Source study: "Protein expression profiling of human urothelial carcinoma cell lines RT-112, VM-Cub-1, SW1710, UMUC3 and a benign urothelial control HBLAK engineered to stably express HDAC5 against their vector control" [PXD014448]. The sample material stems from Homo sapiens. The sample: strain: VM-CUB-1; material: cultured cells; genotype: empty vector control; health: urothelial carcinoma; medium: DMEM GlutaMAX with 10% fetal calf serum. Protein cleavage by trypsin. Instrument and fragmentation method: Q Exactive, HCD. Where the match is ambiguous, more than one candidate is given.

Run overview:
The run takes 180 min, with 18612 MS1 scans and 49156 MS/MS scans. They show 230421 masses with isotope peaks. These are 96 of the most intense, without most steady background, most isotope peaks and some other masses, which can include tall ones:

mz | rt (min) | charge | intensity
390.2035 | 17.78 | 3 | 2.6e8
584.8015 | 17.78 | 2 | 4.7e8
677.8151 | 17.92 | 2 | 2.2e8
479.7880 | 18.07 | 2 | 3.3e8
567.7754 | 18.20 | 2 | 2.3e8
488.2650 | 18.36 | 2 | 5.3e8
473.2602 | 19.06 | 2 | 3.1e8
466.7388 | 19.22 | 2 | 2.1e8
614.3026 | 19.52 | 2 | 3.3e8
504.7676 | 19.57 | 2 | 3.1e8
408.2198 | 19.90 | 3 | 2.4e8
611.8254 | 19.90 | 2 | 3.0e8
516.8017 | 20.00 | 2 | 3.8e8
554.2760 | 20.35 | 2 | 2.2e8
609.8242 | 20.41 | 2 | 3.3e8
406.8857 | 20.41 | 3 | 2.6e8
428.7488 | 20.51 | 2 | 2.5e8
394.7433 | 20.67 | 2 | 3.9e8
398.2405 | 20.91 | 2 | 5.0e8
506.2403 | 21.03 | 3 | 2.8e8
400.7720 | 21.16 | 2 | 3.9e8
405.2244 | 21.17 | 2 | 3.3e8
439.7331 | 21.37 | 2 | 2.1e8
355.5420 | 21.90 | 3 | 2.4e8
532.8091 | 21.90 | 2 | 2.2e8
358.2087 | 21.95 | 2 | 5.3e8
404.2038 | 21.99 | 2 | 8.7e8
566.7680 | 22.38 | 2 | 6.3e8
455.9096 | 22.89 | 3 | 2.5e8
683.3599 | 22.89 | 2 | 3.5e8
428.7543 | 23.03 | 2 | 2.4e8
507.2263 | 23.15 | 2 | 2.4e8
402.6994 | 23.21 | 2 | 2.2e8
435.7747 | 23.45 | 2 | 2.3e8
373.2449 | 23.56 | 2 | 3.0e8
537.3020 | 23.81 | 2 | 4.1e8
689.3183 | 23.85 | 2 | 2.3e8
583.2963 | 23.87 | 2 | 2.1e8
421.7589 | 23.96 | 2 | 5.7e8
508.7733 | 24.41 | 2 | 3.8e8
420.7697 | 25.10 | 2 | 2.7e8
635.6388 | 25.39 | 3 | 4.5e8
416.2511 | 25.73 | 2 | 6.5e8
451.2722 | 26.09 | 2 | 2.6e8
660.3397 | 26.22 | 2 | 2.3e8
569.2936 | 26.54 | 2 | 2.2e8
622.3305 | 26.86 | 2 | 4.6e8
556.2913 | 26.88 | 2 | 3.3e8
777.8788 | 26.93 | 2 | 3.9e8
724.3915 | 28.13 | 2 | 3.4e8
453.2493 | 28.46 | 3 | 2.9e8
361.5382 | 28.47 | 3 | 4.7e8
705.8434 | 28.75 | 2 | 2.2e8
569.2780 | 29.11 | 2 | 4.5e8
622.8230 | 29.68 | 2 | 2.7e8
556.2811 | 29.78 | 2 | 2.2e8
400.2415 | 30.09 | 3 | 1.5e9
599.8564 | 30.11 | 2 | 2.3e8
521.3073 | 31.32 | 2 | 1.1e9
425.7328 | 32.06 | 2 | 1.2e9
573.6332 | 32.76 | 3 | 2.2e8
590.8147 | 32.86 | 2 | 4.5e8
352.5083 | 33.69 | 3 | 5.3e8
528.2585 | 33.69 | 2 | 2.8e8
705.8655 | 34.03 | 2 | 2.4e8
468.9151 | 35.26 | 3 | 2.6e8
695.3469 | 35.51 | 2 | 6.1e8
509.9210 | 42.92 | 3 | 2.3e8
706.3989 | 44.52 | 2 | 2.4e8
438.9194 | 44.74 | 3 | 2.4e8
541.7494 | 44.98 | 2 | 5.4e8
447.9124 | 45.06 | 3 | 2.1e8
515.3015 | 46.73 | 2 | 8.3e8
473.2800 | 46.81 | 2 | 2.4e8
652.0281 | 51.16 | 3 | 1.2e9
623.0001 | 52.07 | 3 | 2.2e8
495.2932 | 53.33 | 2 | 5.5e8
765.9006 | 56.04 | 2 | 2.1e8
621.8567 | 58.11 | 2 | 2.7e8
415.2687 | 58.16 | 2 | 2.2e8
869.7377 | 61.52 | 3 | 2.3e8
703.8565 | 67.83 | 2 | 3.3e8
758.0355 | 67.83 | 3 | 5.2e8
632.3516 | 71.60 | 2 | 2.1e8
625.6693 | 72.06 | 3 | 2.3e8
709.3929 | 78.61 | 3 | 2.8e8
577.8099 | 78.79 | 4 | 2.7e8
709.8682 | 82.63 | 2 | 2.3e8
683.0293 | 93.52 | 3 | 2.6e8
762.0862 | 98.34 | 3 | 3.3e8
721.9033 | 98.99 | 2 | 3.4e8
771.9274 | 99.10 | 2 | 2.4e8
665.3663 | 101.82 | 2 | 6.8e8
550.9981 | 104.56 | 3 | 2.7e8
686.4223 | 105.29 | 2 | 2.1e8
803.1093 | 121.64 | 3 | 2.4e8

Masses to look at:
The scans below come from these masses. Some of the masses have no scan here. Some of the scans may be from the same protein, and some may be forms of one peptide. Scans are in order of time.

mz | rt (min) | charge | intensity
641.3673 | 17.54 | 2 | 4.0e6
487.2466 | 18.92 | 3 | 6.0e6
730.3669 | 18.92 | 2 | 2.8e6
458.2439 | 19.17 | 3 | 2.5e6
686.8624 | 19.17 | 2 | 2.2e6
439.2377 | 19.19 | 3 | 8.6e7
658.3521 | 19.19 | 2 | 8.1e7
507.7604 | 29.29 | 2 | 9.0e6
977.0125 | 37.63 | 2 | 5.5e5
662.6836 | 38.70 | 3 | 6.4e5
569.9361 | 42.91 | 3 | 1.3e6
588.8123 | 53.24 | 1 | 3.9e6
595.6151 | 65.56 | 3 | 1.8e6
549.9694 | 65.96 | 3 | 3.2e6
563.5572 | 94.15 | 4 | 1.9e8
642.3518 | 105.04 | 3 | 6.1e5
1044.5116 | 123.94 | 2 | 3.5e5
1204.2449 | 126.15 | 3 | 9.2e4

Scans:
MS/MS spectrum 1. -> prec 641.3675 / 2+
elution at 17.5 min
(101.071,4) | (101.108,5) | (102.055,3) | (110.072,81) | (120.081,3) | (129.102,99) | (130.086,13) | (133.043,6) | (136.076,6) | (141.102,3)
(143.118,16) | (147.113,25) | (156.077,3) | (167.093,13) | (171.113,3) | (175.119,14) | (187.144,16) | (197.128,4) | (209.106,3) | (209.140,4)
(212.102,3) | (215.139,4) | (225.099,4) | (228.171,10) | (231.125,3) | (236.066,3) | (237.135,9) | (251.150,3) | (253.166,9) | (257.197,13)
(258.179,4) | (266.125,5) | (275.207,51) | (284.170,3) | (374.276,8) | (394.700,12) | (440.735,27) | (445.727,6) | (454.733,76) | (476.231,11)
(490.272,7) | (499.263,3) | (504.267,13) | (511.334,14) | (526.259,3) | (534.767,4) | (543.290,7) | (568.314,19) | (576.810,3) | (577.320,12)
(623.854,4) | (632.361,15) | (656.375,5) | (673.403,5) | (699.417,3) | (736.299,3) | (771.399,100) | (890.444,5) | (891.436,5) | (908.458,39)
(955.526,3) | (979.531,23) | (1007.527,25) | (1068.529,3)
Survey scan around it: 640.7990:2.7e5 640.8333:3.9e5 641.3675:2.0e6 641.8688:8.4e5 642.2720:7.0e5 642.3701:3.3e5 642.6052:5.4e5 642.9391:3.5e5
What each peak is:
* 147.113 = y1
* 275.207 = y2
* 374.276 = y3
* 511.334 = y4
* 955.526 = y8
* 171.113 = b1
* 543.290 = b4
* 656.375 = b5
* 771.399 = b6
* 908.458 = b7
* 454.733 = b7++
* 1007.527 = b8
* 504.267 = b8++
* 568.314 = b9++
* 129.102 = y1-H2O
* 130.086 = y1-NH3
* 257.197 = y2-H2O
* 258.179 = y2-NH3
* 526.259 = b4-NH3
* 890.444 = b7-H2O
* 891.436 = b7-NH3
* 445.727 = b7-H2O++
* 143.118 = a1
* 979.531 = a8
* 632.361 = precursor-H2O++
* 209.140 = int. HV-CO
* 228.171 = int. VK
* 237.135 = int. HV
* 101.108 = imm K
* 102.055 = imm E
* 110.072 = imm H
ID: [Carbamidomethyl]-LRSEIDHVKK (85%)
From: Keratin, type II cytoskeletal 6A (KRT6A, P02538) (or a close relative), a common contaminant

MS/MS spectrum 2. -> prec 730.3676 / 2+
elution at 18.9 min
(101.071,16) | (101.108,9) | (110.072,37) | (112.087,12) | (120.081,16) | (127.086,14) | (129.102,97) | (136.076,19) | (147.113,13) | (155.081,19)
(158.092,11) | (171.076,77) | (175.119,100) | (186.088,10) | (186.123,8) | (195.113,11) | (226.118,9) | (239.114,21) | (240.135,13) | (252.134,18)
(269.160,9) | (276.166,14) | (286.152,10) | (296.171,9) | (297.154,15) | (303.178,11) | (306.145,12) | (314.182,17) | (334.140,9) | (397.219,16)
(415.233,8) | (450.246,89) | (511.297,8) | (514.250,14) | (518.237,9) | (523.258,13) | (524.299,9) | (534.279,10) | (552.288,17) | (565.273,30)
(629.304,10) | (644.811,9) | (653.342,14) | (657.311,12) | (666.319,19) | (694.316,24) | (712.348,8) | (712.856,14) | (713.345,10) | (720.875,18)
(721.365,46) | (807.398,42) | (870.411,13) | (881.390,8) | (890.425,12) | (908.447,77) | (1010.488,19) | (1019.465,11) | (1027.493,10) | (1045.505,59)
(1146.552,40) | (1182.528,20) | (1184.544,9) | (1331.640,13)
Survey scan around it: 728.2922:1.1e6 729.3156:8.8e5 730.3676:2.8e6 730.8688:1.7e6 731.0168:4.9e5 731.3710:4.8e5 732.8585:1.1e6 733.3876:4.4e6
What each peak is:
* 175.119 = y1
* 303.178 = y2
* 450.246 = y3
* 565.273 = y4
* 694.316 = y5
* 807.398 = y6
* 908.447 = y7
* 1045.505 = y8
* 523.258 = y8++
* 1146.552 = y9
* 1331.640 = y11
* 666.319 = y11++
* 186.123 = b2
* 314.182 = b3
* 415.233 = b4
* 552.288 = b5
* 653.342 = b6
* 1010.488 = b9
* 158.092 = y1-NH3
* 286.152 = y2-NH3
* 1027.493 = y8-H2O
* 514.250 = y8-H2O++
* 657.311 = y11-H2O++
* 296.171 = b3-H2O
* 297.154 = b3-NH3
* 397.219 = b4-H2O
* 534.279 = b5-H2O
* 101.108 = a1
* 721.365 = precursor-H2O++
* 186.088 = int. GQ
* 239.114 = int. TH
* 101.071 = imm Q
* 110.072 = imm H
* 112.087 = imm R-NH3
* 120.081 = imm F
ID: KGQTHTLEDFQR (99%)
From: 3-hydroxyacyl-CoA dehydrogenase type-2 (HSD17B10, Q99714)

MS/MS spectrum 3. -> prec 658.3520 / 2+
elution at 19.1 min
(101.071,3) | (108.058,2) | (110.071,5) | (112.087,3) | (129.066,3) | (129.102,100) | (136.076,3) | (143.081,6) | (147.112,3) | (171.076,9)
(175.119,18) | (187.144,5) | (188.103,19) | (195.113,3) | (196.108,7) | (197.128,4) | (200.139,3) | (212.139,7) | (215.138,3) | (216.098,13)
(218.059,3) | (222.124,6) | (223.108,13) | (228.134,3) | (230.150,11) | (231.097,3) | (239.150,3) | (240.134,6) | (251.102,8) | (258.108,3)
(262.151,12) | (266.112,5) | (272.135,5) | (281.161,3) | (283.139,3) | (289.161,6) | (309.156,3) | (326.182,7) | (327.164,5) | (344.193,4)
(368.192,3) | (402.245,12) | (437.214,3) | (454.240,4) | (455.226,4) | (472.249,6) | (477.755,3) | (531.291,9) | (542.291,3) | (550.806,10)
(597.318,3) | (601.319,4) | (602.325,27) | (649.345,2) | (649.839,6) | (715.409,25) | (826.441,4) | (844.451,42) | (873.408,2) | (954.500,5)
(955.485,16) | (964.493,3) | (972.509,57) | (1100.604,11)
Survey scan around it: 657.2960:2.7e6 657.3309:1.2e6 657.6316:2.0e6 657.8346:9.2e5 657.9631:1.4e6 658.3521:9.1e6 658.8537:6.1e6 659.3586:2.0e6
What each peak is:
* 175.119 = y1
* 289.161 = y2
* 402.245 = y3
* 531.291 = y4
* 602.325 = y5
* 715.409 = y6
* 844.451 = y7
* 972.509 = y8
* 1100.604 = y9
* 550.806 = y9++
* 216.098 = b2
* 344.193 = b3
* 472.249 = b4
* 272.135 = y2-NH3
* 826.441 = y7-H2O
* 954.500 = y8-H2O
* 955.485 = y8-NH3
* 477.755 = y8-H2O++
* 542.291 = y9-NH3++
* 326.182 = b3-H2O
* 327.164 = b3-NH3
* 454.240 = b4-H2O
* 455.226 = b4-NH3
* 188.103 = a2
* 649.345 = precursor-H2O++
* 649.839 = precursor-NH3++
* 200.139 = int. IN-CO
* 212.139 = int. TK-H2O
* 228.134 = int. IN
* 230.150 = int. TK
* 258.108 = int. QE
* 101.071 = imm Q
* 112.087 = imm R-NH3
ID: NTKQEIAEINR (99%)
From: Keratin, type II cytoskeletal 6A (KRT6A, P02538) (or a close relative), a common contaminant

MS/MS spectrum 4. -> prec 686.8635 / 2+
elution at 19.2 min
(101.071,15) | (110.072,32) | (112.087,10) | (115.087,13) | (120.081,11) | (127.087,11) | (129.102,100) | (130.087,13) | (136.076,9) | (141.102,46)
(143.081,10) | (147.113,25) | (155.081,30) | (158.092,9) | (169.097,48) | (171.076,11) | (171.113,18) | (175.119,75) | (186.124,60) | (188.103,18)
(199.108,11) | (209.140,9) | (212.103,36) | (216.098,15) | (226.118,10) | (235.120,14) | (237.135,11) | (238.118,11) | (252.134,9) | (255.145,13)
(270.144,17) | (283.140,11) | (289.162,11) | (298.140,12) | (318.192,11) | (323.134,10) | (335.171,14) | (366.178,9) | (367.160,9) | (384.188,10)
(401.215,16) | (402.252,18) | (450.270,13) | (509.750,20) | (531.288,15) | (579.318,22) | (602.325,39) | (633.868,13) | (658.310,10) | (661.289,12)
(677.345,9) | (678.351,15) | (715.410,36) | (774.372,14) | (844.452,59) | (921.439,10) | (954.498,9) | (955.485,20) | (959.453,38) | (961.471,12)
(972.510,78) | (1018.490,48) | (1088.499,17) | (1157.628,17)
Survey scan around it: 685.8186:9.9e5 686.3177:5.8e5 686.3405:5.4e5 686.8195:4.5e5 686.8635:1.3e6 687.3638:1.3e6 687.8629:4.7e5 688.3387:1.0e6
Against scan 3, this peptide measures about 57.02 Da heavier. Recurring here: scan 3's b2, y1, y2, y4, y5, y6, y7 and y8. Shifted by that mass, divided by the ion's charge: scan 3's b3 to 401.215, y9 to 1157.628, y9++ to 579.318.
What each peak is:
* 175.119 = y1
* 289.162 = y2
* 531.288 = y4
* 602.325 = y5
* 715.410 = y6
* 844.452 = y7
* 972.510 = y8
* 1157.628 = y9
* 579.318 = y9++
* 216.098 = b2
* 401.215 = b3
* 658.310 = b5
* 158.092 = y1-NH3
* 954.498 = y8-H2O
* 955.485 = y8-NH3
* 384.188 = b3-NH3
* 188.103 = a2
* 678.351 = precursor-NH3++
* 101.071 = imm Q
* 112.087 = imm R-NH3
ID: NTK[Carbamidomethyl]QEIAEINR (90%)
From: Keratin, type II cytoskeletal 6A (KRT6A, P02538) (or a close relative), a common contaminant

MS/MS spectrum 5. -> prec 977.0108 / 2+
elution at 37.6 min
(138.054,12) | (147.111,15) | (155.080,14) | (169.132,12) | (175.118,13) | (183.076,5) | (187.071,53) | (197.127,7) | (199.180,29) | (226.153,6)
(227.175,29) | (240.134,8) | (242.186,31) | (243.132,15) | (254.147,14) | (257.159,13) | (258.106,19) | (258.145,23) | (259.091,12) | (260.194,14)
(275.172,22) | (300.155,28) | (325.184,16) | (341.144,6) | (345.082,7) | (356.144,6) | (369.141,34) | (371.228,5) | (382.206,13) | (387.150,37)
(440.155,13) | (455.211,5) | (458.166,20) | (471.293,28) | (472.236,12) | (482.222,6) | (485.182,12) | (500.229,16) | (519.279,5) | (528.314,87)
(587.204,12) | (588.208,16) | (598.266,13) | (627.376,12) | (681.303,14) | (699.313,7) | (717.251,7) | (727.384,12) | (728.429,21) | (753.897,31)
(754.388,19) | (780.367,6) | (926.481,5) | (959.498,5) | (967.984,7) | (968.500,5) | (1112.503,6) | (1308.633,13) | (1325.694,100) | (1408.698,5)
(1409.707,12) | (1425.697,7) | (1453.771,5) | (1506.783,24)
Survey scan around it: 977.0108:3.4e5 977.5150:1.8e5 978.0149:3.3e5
What each peak is:
* 147.111 = y1
* 275.172 = y2
* 471.293 = y4
* 528.314 = y5
* 627.376 = y6
* 728.429 = y7
* 1325.694 = y12
* 1453.771 = y13
* 727.384 = y13++
* 258.106 = b3
* 387.150 = b4
* 500.229 = b5
* 1112.503 = b10
* 1425.697 = b13
* 257.159 = y2-H2O
* 258.145 = y2-NH3
* 183.076 = b2-H2O
* 369.141 = b4-H2O
* 482.222 = b5-H2O
* 1308.633 = b12-H2O
* 1408.698 = b13-NH3
* 472.236 = a5
* 967.984 = precursor-H2O++
* 968.500 = precursor-NH3++
* 155.080 = int. GP
* 169.132 = int. PV-CO
* 187.071 = int. GE
* 197.127 = int. PV
* 226.153 = int. KP
* 242.186 = int. LK
* 243.132 = int. EL
* 254.147 = int. VGP
* 259.091 = int. EE
* 300.155 = int. GEL
* 325.184 = int. PVQ
* 356.144 = int. PEE
* 371.228 = int. ELK
* 382.206 = int. GPVQ
* 485.182 = int. PEEE
* 598.266 = int. PEEEI
* 699.313 = int. PEEEIT
ID: EAGELKPEEEITVGPVQK (99%)
From: Coatomer subunit beta (COPB1, P53618)

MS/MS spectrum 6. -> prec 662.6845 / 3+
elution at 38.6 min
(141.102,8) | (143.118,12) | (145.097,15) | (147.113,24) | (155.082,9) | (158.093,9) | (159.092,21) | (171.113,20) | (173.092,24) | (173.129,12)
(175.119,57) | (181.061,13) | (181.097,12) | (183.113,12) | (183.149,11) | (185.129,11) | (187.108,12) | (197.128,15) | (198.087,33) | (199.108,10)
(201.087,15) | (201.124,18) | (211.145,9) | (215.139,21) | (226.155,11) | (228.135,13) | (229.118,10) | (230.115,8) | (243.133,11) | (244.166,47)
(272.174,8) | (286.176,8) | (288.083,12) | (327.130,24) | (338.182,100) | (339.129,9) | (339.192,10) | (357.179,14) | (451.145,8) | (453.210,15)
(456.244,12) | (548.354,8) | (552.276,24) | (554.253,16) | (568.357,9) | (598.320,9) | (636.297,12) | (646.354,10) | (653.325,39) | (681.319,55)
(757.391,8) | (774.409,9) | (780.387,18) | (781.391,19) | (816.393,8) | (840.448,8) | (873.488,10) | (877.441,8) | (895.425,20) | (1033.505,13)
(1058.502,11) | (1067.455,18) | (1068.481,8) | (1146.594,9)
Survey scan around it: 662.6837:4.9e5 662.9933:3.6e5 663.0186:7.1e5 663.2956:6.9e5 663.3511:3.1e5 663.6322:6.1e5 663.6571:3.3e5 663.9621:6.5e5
What each peak is:
* 147.113 = y1
* 646.354 = y5
* 774.409 = y6
* 873.488 = y7
* 1033.505 = y8
* 1146.594 = y9
* 199.108 = b2
* 598.320 = b6
* 840.448 = b8
* 757.391 = y6-NH3
* 181.097 = b2-H2O
* 171.113 = a2
ID: TPLTQGLELC[Carbamidomethyl]VQNEQKK (90%)
From: Protein TASOR 2 (TASOR2, Q5VWN6)

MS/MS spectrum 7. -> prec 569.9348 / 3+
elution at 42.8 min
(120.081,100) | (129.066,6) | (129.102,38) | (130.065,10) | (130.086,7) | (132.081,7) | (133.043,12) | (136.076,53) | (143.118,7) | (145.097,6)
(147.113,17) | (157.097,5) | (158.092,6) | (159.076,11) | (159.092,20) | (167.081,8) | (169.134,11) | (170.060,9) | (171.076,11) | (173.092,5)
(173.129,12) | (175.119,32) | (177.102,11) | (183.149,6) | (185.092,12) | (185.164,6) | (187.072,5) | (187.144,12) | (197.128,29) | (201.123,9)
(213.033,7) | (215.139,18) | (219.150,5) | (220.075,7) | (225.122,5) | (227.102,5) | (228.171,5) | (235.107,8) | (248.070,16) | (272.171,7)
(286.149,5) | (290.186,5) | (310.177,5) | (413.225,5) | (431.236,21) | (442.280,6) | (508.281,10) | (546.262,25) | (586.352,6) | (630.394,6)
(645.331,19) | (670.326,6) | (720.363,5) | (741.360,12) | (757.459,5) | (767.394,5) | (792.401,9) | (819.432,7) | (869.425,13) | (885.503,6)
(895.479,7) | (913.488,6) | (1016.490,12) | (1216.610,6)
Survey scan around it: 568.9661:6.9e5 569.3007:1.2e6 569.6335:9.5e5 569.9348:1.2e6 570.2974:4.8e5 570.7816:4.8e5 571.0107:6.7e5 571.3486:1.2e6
What each peak is:
* 175.119 = y1
* 413.225 = y3
* 670.326 = y5
* 741.360 = y6
* 869.425 = y7
* 1016.490 = y8
* 1216.610 = y10
* 248.070 = b2
* 158.092 = y1-NH3
* 220.075 = a2
* 120.081 = imm F
* 133.043 = imm C(cam)
ID: SC[Carbamidomethyl]FPSLFQAEQTHR (99%)
From: Protoporphyrinogen oxidase (PPOX, P50336)
Probable second peptide in the scan: ATIRPWSTFVDQQR (3+, m/z 568.97): b2 173.092, y3 431.236, b4 442.280, y4 546.262, y5 645.331, y6 792.401, b8 913.488

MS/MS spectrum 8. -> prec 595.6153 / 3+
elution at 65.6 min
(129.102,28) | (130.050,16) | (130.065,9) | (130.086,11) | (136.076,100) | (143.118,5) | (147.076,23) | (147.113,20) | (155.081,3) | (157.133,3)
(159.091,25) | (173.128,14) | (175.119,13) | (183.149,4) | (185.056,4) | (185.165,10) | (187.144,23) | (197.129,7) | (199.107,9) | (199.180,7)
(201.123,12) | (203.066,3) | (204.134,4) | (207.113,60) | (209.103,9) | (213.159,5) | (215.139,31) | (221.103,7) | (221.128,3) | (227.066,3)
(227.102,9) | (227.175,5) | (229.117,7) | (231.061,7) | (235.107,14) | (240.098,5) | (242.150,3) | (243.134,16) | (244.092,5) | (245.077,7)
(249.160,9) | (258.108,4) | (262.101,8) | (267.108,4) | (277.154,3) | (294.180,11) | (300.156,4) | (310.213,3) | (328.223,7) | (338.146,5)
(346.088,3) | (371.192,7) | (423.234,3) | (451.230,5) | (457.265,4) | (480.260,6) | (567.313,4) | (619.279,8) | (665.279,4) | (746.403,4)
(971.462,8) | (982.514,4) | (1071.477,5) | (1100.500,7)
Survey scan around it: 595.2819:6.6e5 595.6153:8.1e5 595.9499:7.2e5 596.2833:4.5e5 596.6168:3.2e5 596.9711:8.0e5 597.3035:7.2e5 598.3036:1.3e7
What each peak is:
* 147.113 = y1
* 294.180 = y2
* 480.260 = y3
* 971.462 = y7
* 1100.500 = y8
* 619.279 = y9++
* 235.107 = b2
* 129.102 = y1-H2O
* 130.086 = y1-NH3
* 277.154 = y2-NH3
* 207.113 = a2
* 209.103 = int. AH
* 215.139 = int. LE-CO
* 243.134 = int. LE
* 244.092 = int. NE
* 267.108 = int. HE
* 338.146 = int. EAH
* 451.230 = int. LEAH
* 136.076 = imm Y
* 159.091 = imm W
ID: AYLEAHETFNEWFK (99%)
From: Nuclear pore complex protein Nup107 (NUP107, P57740)

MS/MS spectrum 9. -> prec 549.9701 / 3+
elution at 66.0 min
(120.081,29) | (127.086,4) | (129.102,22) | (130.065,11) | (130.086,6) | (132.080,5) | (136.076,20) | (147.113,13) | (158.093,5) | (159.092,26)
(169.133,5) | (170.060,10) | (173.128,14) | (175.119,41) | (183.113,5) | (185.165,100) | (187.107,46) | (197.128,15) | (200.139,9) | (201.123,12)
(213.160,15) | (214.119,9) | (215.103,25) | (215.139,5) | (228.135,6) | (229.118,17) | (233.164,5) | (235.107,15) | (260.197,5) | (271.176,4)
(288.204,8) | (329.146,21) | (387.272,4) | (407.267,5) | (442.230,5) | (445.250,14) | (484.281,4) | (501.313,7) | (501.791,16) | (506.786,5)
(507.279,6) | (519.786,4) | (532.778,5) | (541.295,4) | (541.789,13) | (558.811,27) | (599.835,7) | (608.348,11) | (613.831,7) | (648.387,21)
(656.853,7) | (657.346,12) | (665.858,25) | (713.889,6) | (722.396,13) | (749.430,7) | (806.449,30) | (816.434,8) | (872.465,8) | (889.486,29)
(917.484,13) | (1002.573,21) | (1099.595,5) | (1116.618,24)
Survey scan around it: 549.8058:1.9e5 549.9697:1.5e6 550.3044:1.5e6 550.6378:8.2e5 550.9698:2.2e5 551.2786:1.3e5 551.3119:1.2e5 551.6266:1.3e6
What each peak is: none
ID: no confident match

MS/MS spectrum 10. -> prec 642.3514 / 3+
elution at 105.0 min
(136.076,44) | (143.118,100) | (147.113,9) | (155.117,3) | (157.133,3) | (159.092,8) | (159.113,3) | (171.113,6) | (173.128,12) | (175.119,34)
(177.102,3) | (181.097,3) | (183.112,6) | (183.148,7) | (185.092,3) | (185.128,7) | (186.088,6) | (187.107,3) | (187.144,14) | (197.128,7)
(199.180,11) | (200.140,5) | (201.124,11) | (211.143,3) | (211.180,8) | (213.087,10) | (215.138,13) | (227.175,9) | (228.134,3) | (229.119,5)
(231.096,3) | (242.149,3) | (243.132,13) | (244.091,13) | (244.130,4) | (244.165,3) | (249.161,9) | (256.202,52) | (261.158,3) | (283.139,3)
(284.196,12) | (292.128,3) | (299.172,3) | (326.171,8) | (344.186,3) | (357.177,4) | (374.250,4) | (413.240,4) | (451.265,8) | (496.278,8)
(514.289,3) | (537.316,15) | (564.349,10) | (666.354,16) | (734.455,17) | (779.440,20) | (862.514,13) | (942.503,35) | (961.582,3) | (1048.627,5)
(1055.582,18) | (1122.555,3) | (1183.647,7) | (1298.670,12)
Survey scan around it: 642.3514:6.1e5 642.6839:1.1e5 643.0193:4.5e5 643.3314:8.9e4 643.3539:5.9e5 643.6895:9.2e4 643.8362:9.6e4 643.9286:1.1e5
What each peak is:
* 175.119 = y1
* 374.250 = y3
* 537.316 = y4
* 666.354 = y5
* 779.440 = y6
* 942.503 = y7
* 1055.582 = y8
* 1183.647 = y9
* 1298.670 = y10
* 171.113 = b1
* 284.196 = b2
* 413.240 = b3
* 514.289 = b4
* 496.278 = b4-H2O
* 143.118 = a1
* 256.202 = a2
* 187.144 = int. TI-CO
* 197.128 = int. TI-H2O
* 200.140 = int. AK
* 201.124 = int. ID-CO
* 213.087 = int. ET-H2O
* 215.138 = int. TI
* 229.119 = int. ID
* 231.096 = int. ET
* 242.149 = int. QL
* 243.132 = int. LE
* 244.091 = int. DQ
* 357.177 = int. IDQ
* 136.076 = imm Y
ID: [Carbamidomethyl]-LLETIDQLYLEYAKR (90%)
From: Alpha-actinin-1 (ACTN1, P12814)

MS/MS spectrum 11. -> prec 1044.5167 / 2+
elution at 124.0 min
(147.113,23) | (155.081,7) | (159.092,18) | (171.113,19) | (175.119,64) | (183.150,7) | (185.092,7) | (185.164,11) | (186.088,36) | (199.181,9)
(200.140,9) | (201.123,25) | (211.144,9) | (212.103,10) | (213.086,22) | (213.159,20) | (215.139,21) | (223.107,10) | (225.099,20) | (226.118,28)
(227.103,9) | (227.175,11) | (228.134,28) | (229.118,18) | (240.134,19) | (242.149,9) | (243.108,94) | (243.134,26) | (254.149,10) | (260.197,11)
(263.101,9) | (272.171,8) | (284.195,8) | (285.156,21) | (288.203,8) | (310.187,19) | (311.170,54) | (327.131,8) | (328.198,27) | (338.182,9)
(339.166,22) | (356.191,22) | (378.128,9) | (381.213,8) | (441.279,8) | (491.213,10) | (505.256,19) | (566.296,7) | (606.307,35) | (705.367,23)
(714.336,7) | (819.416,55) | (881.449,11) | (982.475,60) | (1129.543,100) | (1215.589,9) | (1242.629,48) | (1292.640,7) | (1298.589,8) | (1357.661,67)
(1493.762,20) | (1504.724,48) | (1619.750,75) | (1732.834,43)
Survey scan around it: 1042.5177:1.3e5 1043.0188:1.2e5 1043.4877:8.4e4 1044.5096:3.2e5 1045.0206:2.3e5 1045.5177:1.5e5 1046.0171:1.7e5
What each peak is:
* 175.119 = y1
* 288.203 = y2
* 505.256 = y4
* 606.307 = y5
* 705.367 = y6
* 819.416 = y7
* 982.475 = y8
* 1129.543 = y9
* 1242.629 = y10
* 1357.661 = y11
* 1504.724 = y12
* 1619.750 = y13
* 1732.834 = y14
* 186.088 = b2
* 243.108 = b3
* 356.191 = b4
* 225.099 = b3-H2O
* 338.182 = b4-H2O
* 339.166 = b4-NH3
* 566.296 = b6-H2O
* 328.198 = a4
* 171.113 = int. GL
* 199.181 = int. LL-CO
* 201.123 = int. VT
* 227.175 = int. LL
* 229.118 = int. LD
* 263.101 = int. DF
* 284.195 = int. GLL
* 285.156 = int. NGL
* 378.128 = int. DFD
* 491.213 = int. LDFD
ID: ANGLLDFDIFYNVTGC[Carbamidomethyl]LR (99%)
From: Plakophilin-2 (PKP2, Q99959)

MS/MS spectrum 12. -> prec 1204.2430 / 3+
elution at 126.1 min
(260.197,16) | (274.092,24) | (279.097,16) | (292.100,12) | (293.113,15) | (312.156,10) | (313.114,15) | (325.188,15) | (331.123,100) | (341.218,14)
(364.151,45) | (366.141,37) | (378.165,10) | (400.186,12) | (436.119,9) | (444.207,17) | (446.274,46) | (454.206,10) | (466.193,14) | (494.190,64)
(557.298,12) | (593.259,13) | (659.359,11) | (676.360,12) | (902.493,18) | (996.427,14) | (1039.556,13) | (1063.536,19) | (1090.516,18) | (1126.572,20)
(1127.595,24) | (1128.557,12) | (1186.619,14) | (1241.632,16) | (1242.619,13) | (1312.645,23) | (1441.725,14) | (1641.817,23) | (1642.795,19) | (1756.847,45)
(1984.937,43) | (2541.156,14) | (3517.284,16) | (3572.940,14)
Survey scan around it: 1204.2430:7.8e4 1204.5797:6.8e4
What each peak is:
* 260.197 = y2
* 446.274 = y3
* 902.493 = y7
* 1039.556 = y8
* 1126.572 = y9
* 1241.632 = y10
* 1312.645 = y11
* 1641.817 = y14
* 1756.847 = y15
* 1984.937 = y17
* 331.123 = b3
* 494.190 = b4
* 593.259 = b5
* 313.114 = b3-H2O
* 466.193 = a4
* 279.097 = int. DY
* 293.113 = int. YE
* 341.218 = int. LLN
* 364.151 = int. YEA
* 378.165 = int. DYV
* 444.207 = int. LNTD
ID: NTDYVYEALLNTDIDIDSLEADSHLDEVWIK via the M+1 peak (80%); alternatively NTDYVYEALLN[Deamidated]TDIDIDSLEADSHLDEVWIK (10%)
From: Translation initiation factor IF-2, mitochondrial (MTIF2, P46199)

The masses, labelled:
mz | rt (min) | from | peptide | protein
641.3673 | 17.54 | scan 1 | [Carbamidomethyl]-LRSEIDHVKK | KRT6A (or a close relative), a contaminant
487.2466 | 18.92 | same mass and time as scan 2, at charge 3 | KGQTHTLEDFQR | HSD17B10
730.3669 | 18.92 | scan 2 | KGQTHTLEDFQR | HSD17B10
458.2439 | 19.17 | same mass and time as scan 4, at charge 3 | NTK[Carbamidomethyl]QEIAEINR | KRT6A (or a close relative), a contaminant
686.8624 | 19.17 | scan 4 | NTK[Carbamidomethyl]QEIAEINR | KRT6A (or a close relative), a contaminant
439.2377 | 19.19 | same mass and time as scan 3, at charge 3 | NTKQEIAEINR | KRT6A (or a close relative), a contaminant
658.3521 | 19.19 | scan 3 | NTKQEIAEINR | KRT6A (or a close relative), a contaminant
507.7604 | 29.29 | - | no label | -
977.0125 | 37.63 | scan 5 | EAGELKPEEEITVGPVQK | COPB1
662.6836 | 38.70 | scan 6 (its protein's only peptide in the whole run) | TPLTQGLELC[Carbamidomethyl]VQNEQKK | TASOR2 (rests on one peptide)
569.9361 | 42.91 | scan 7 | SC[Carbamidomethyl]FPSLFQAEQTHR | PPOX
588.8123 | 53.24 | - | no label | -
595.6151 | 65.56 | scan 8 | AYLEAHETFNEWFK | NUP107
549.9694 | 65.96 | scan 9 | no label | -
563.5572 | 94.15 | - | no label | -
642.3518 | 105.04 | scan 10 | [Carbamidomethyl]-LLETIDQLYLEYAKR | ACTN1
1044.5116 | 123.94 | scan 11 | ANGLLDFDIFYNVTGC[Carbamidomethyl]LR | PKP2
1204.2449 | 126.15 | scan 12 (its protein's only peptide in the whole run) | NTDYVYEALLNTDIDIDSLEADSHLDEVWIK via the M+1 peak (uncertain) | MTIF2 (rests on one peptide)

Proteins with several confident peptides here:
- Scans 1, 3 and 4: 2 peptides of Keratin, type II cytoskeletal 6A (KRT6A, P02538), a common contaminant. These scans cover residues 376-386 and 391-400 of its 564 residues. Each could also come from a close relative.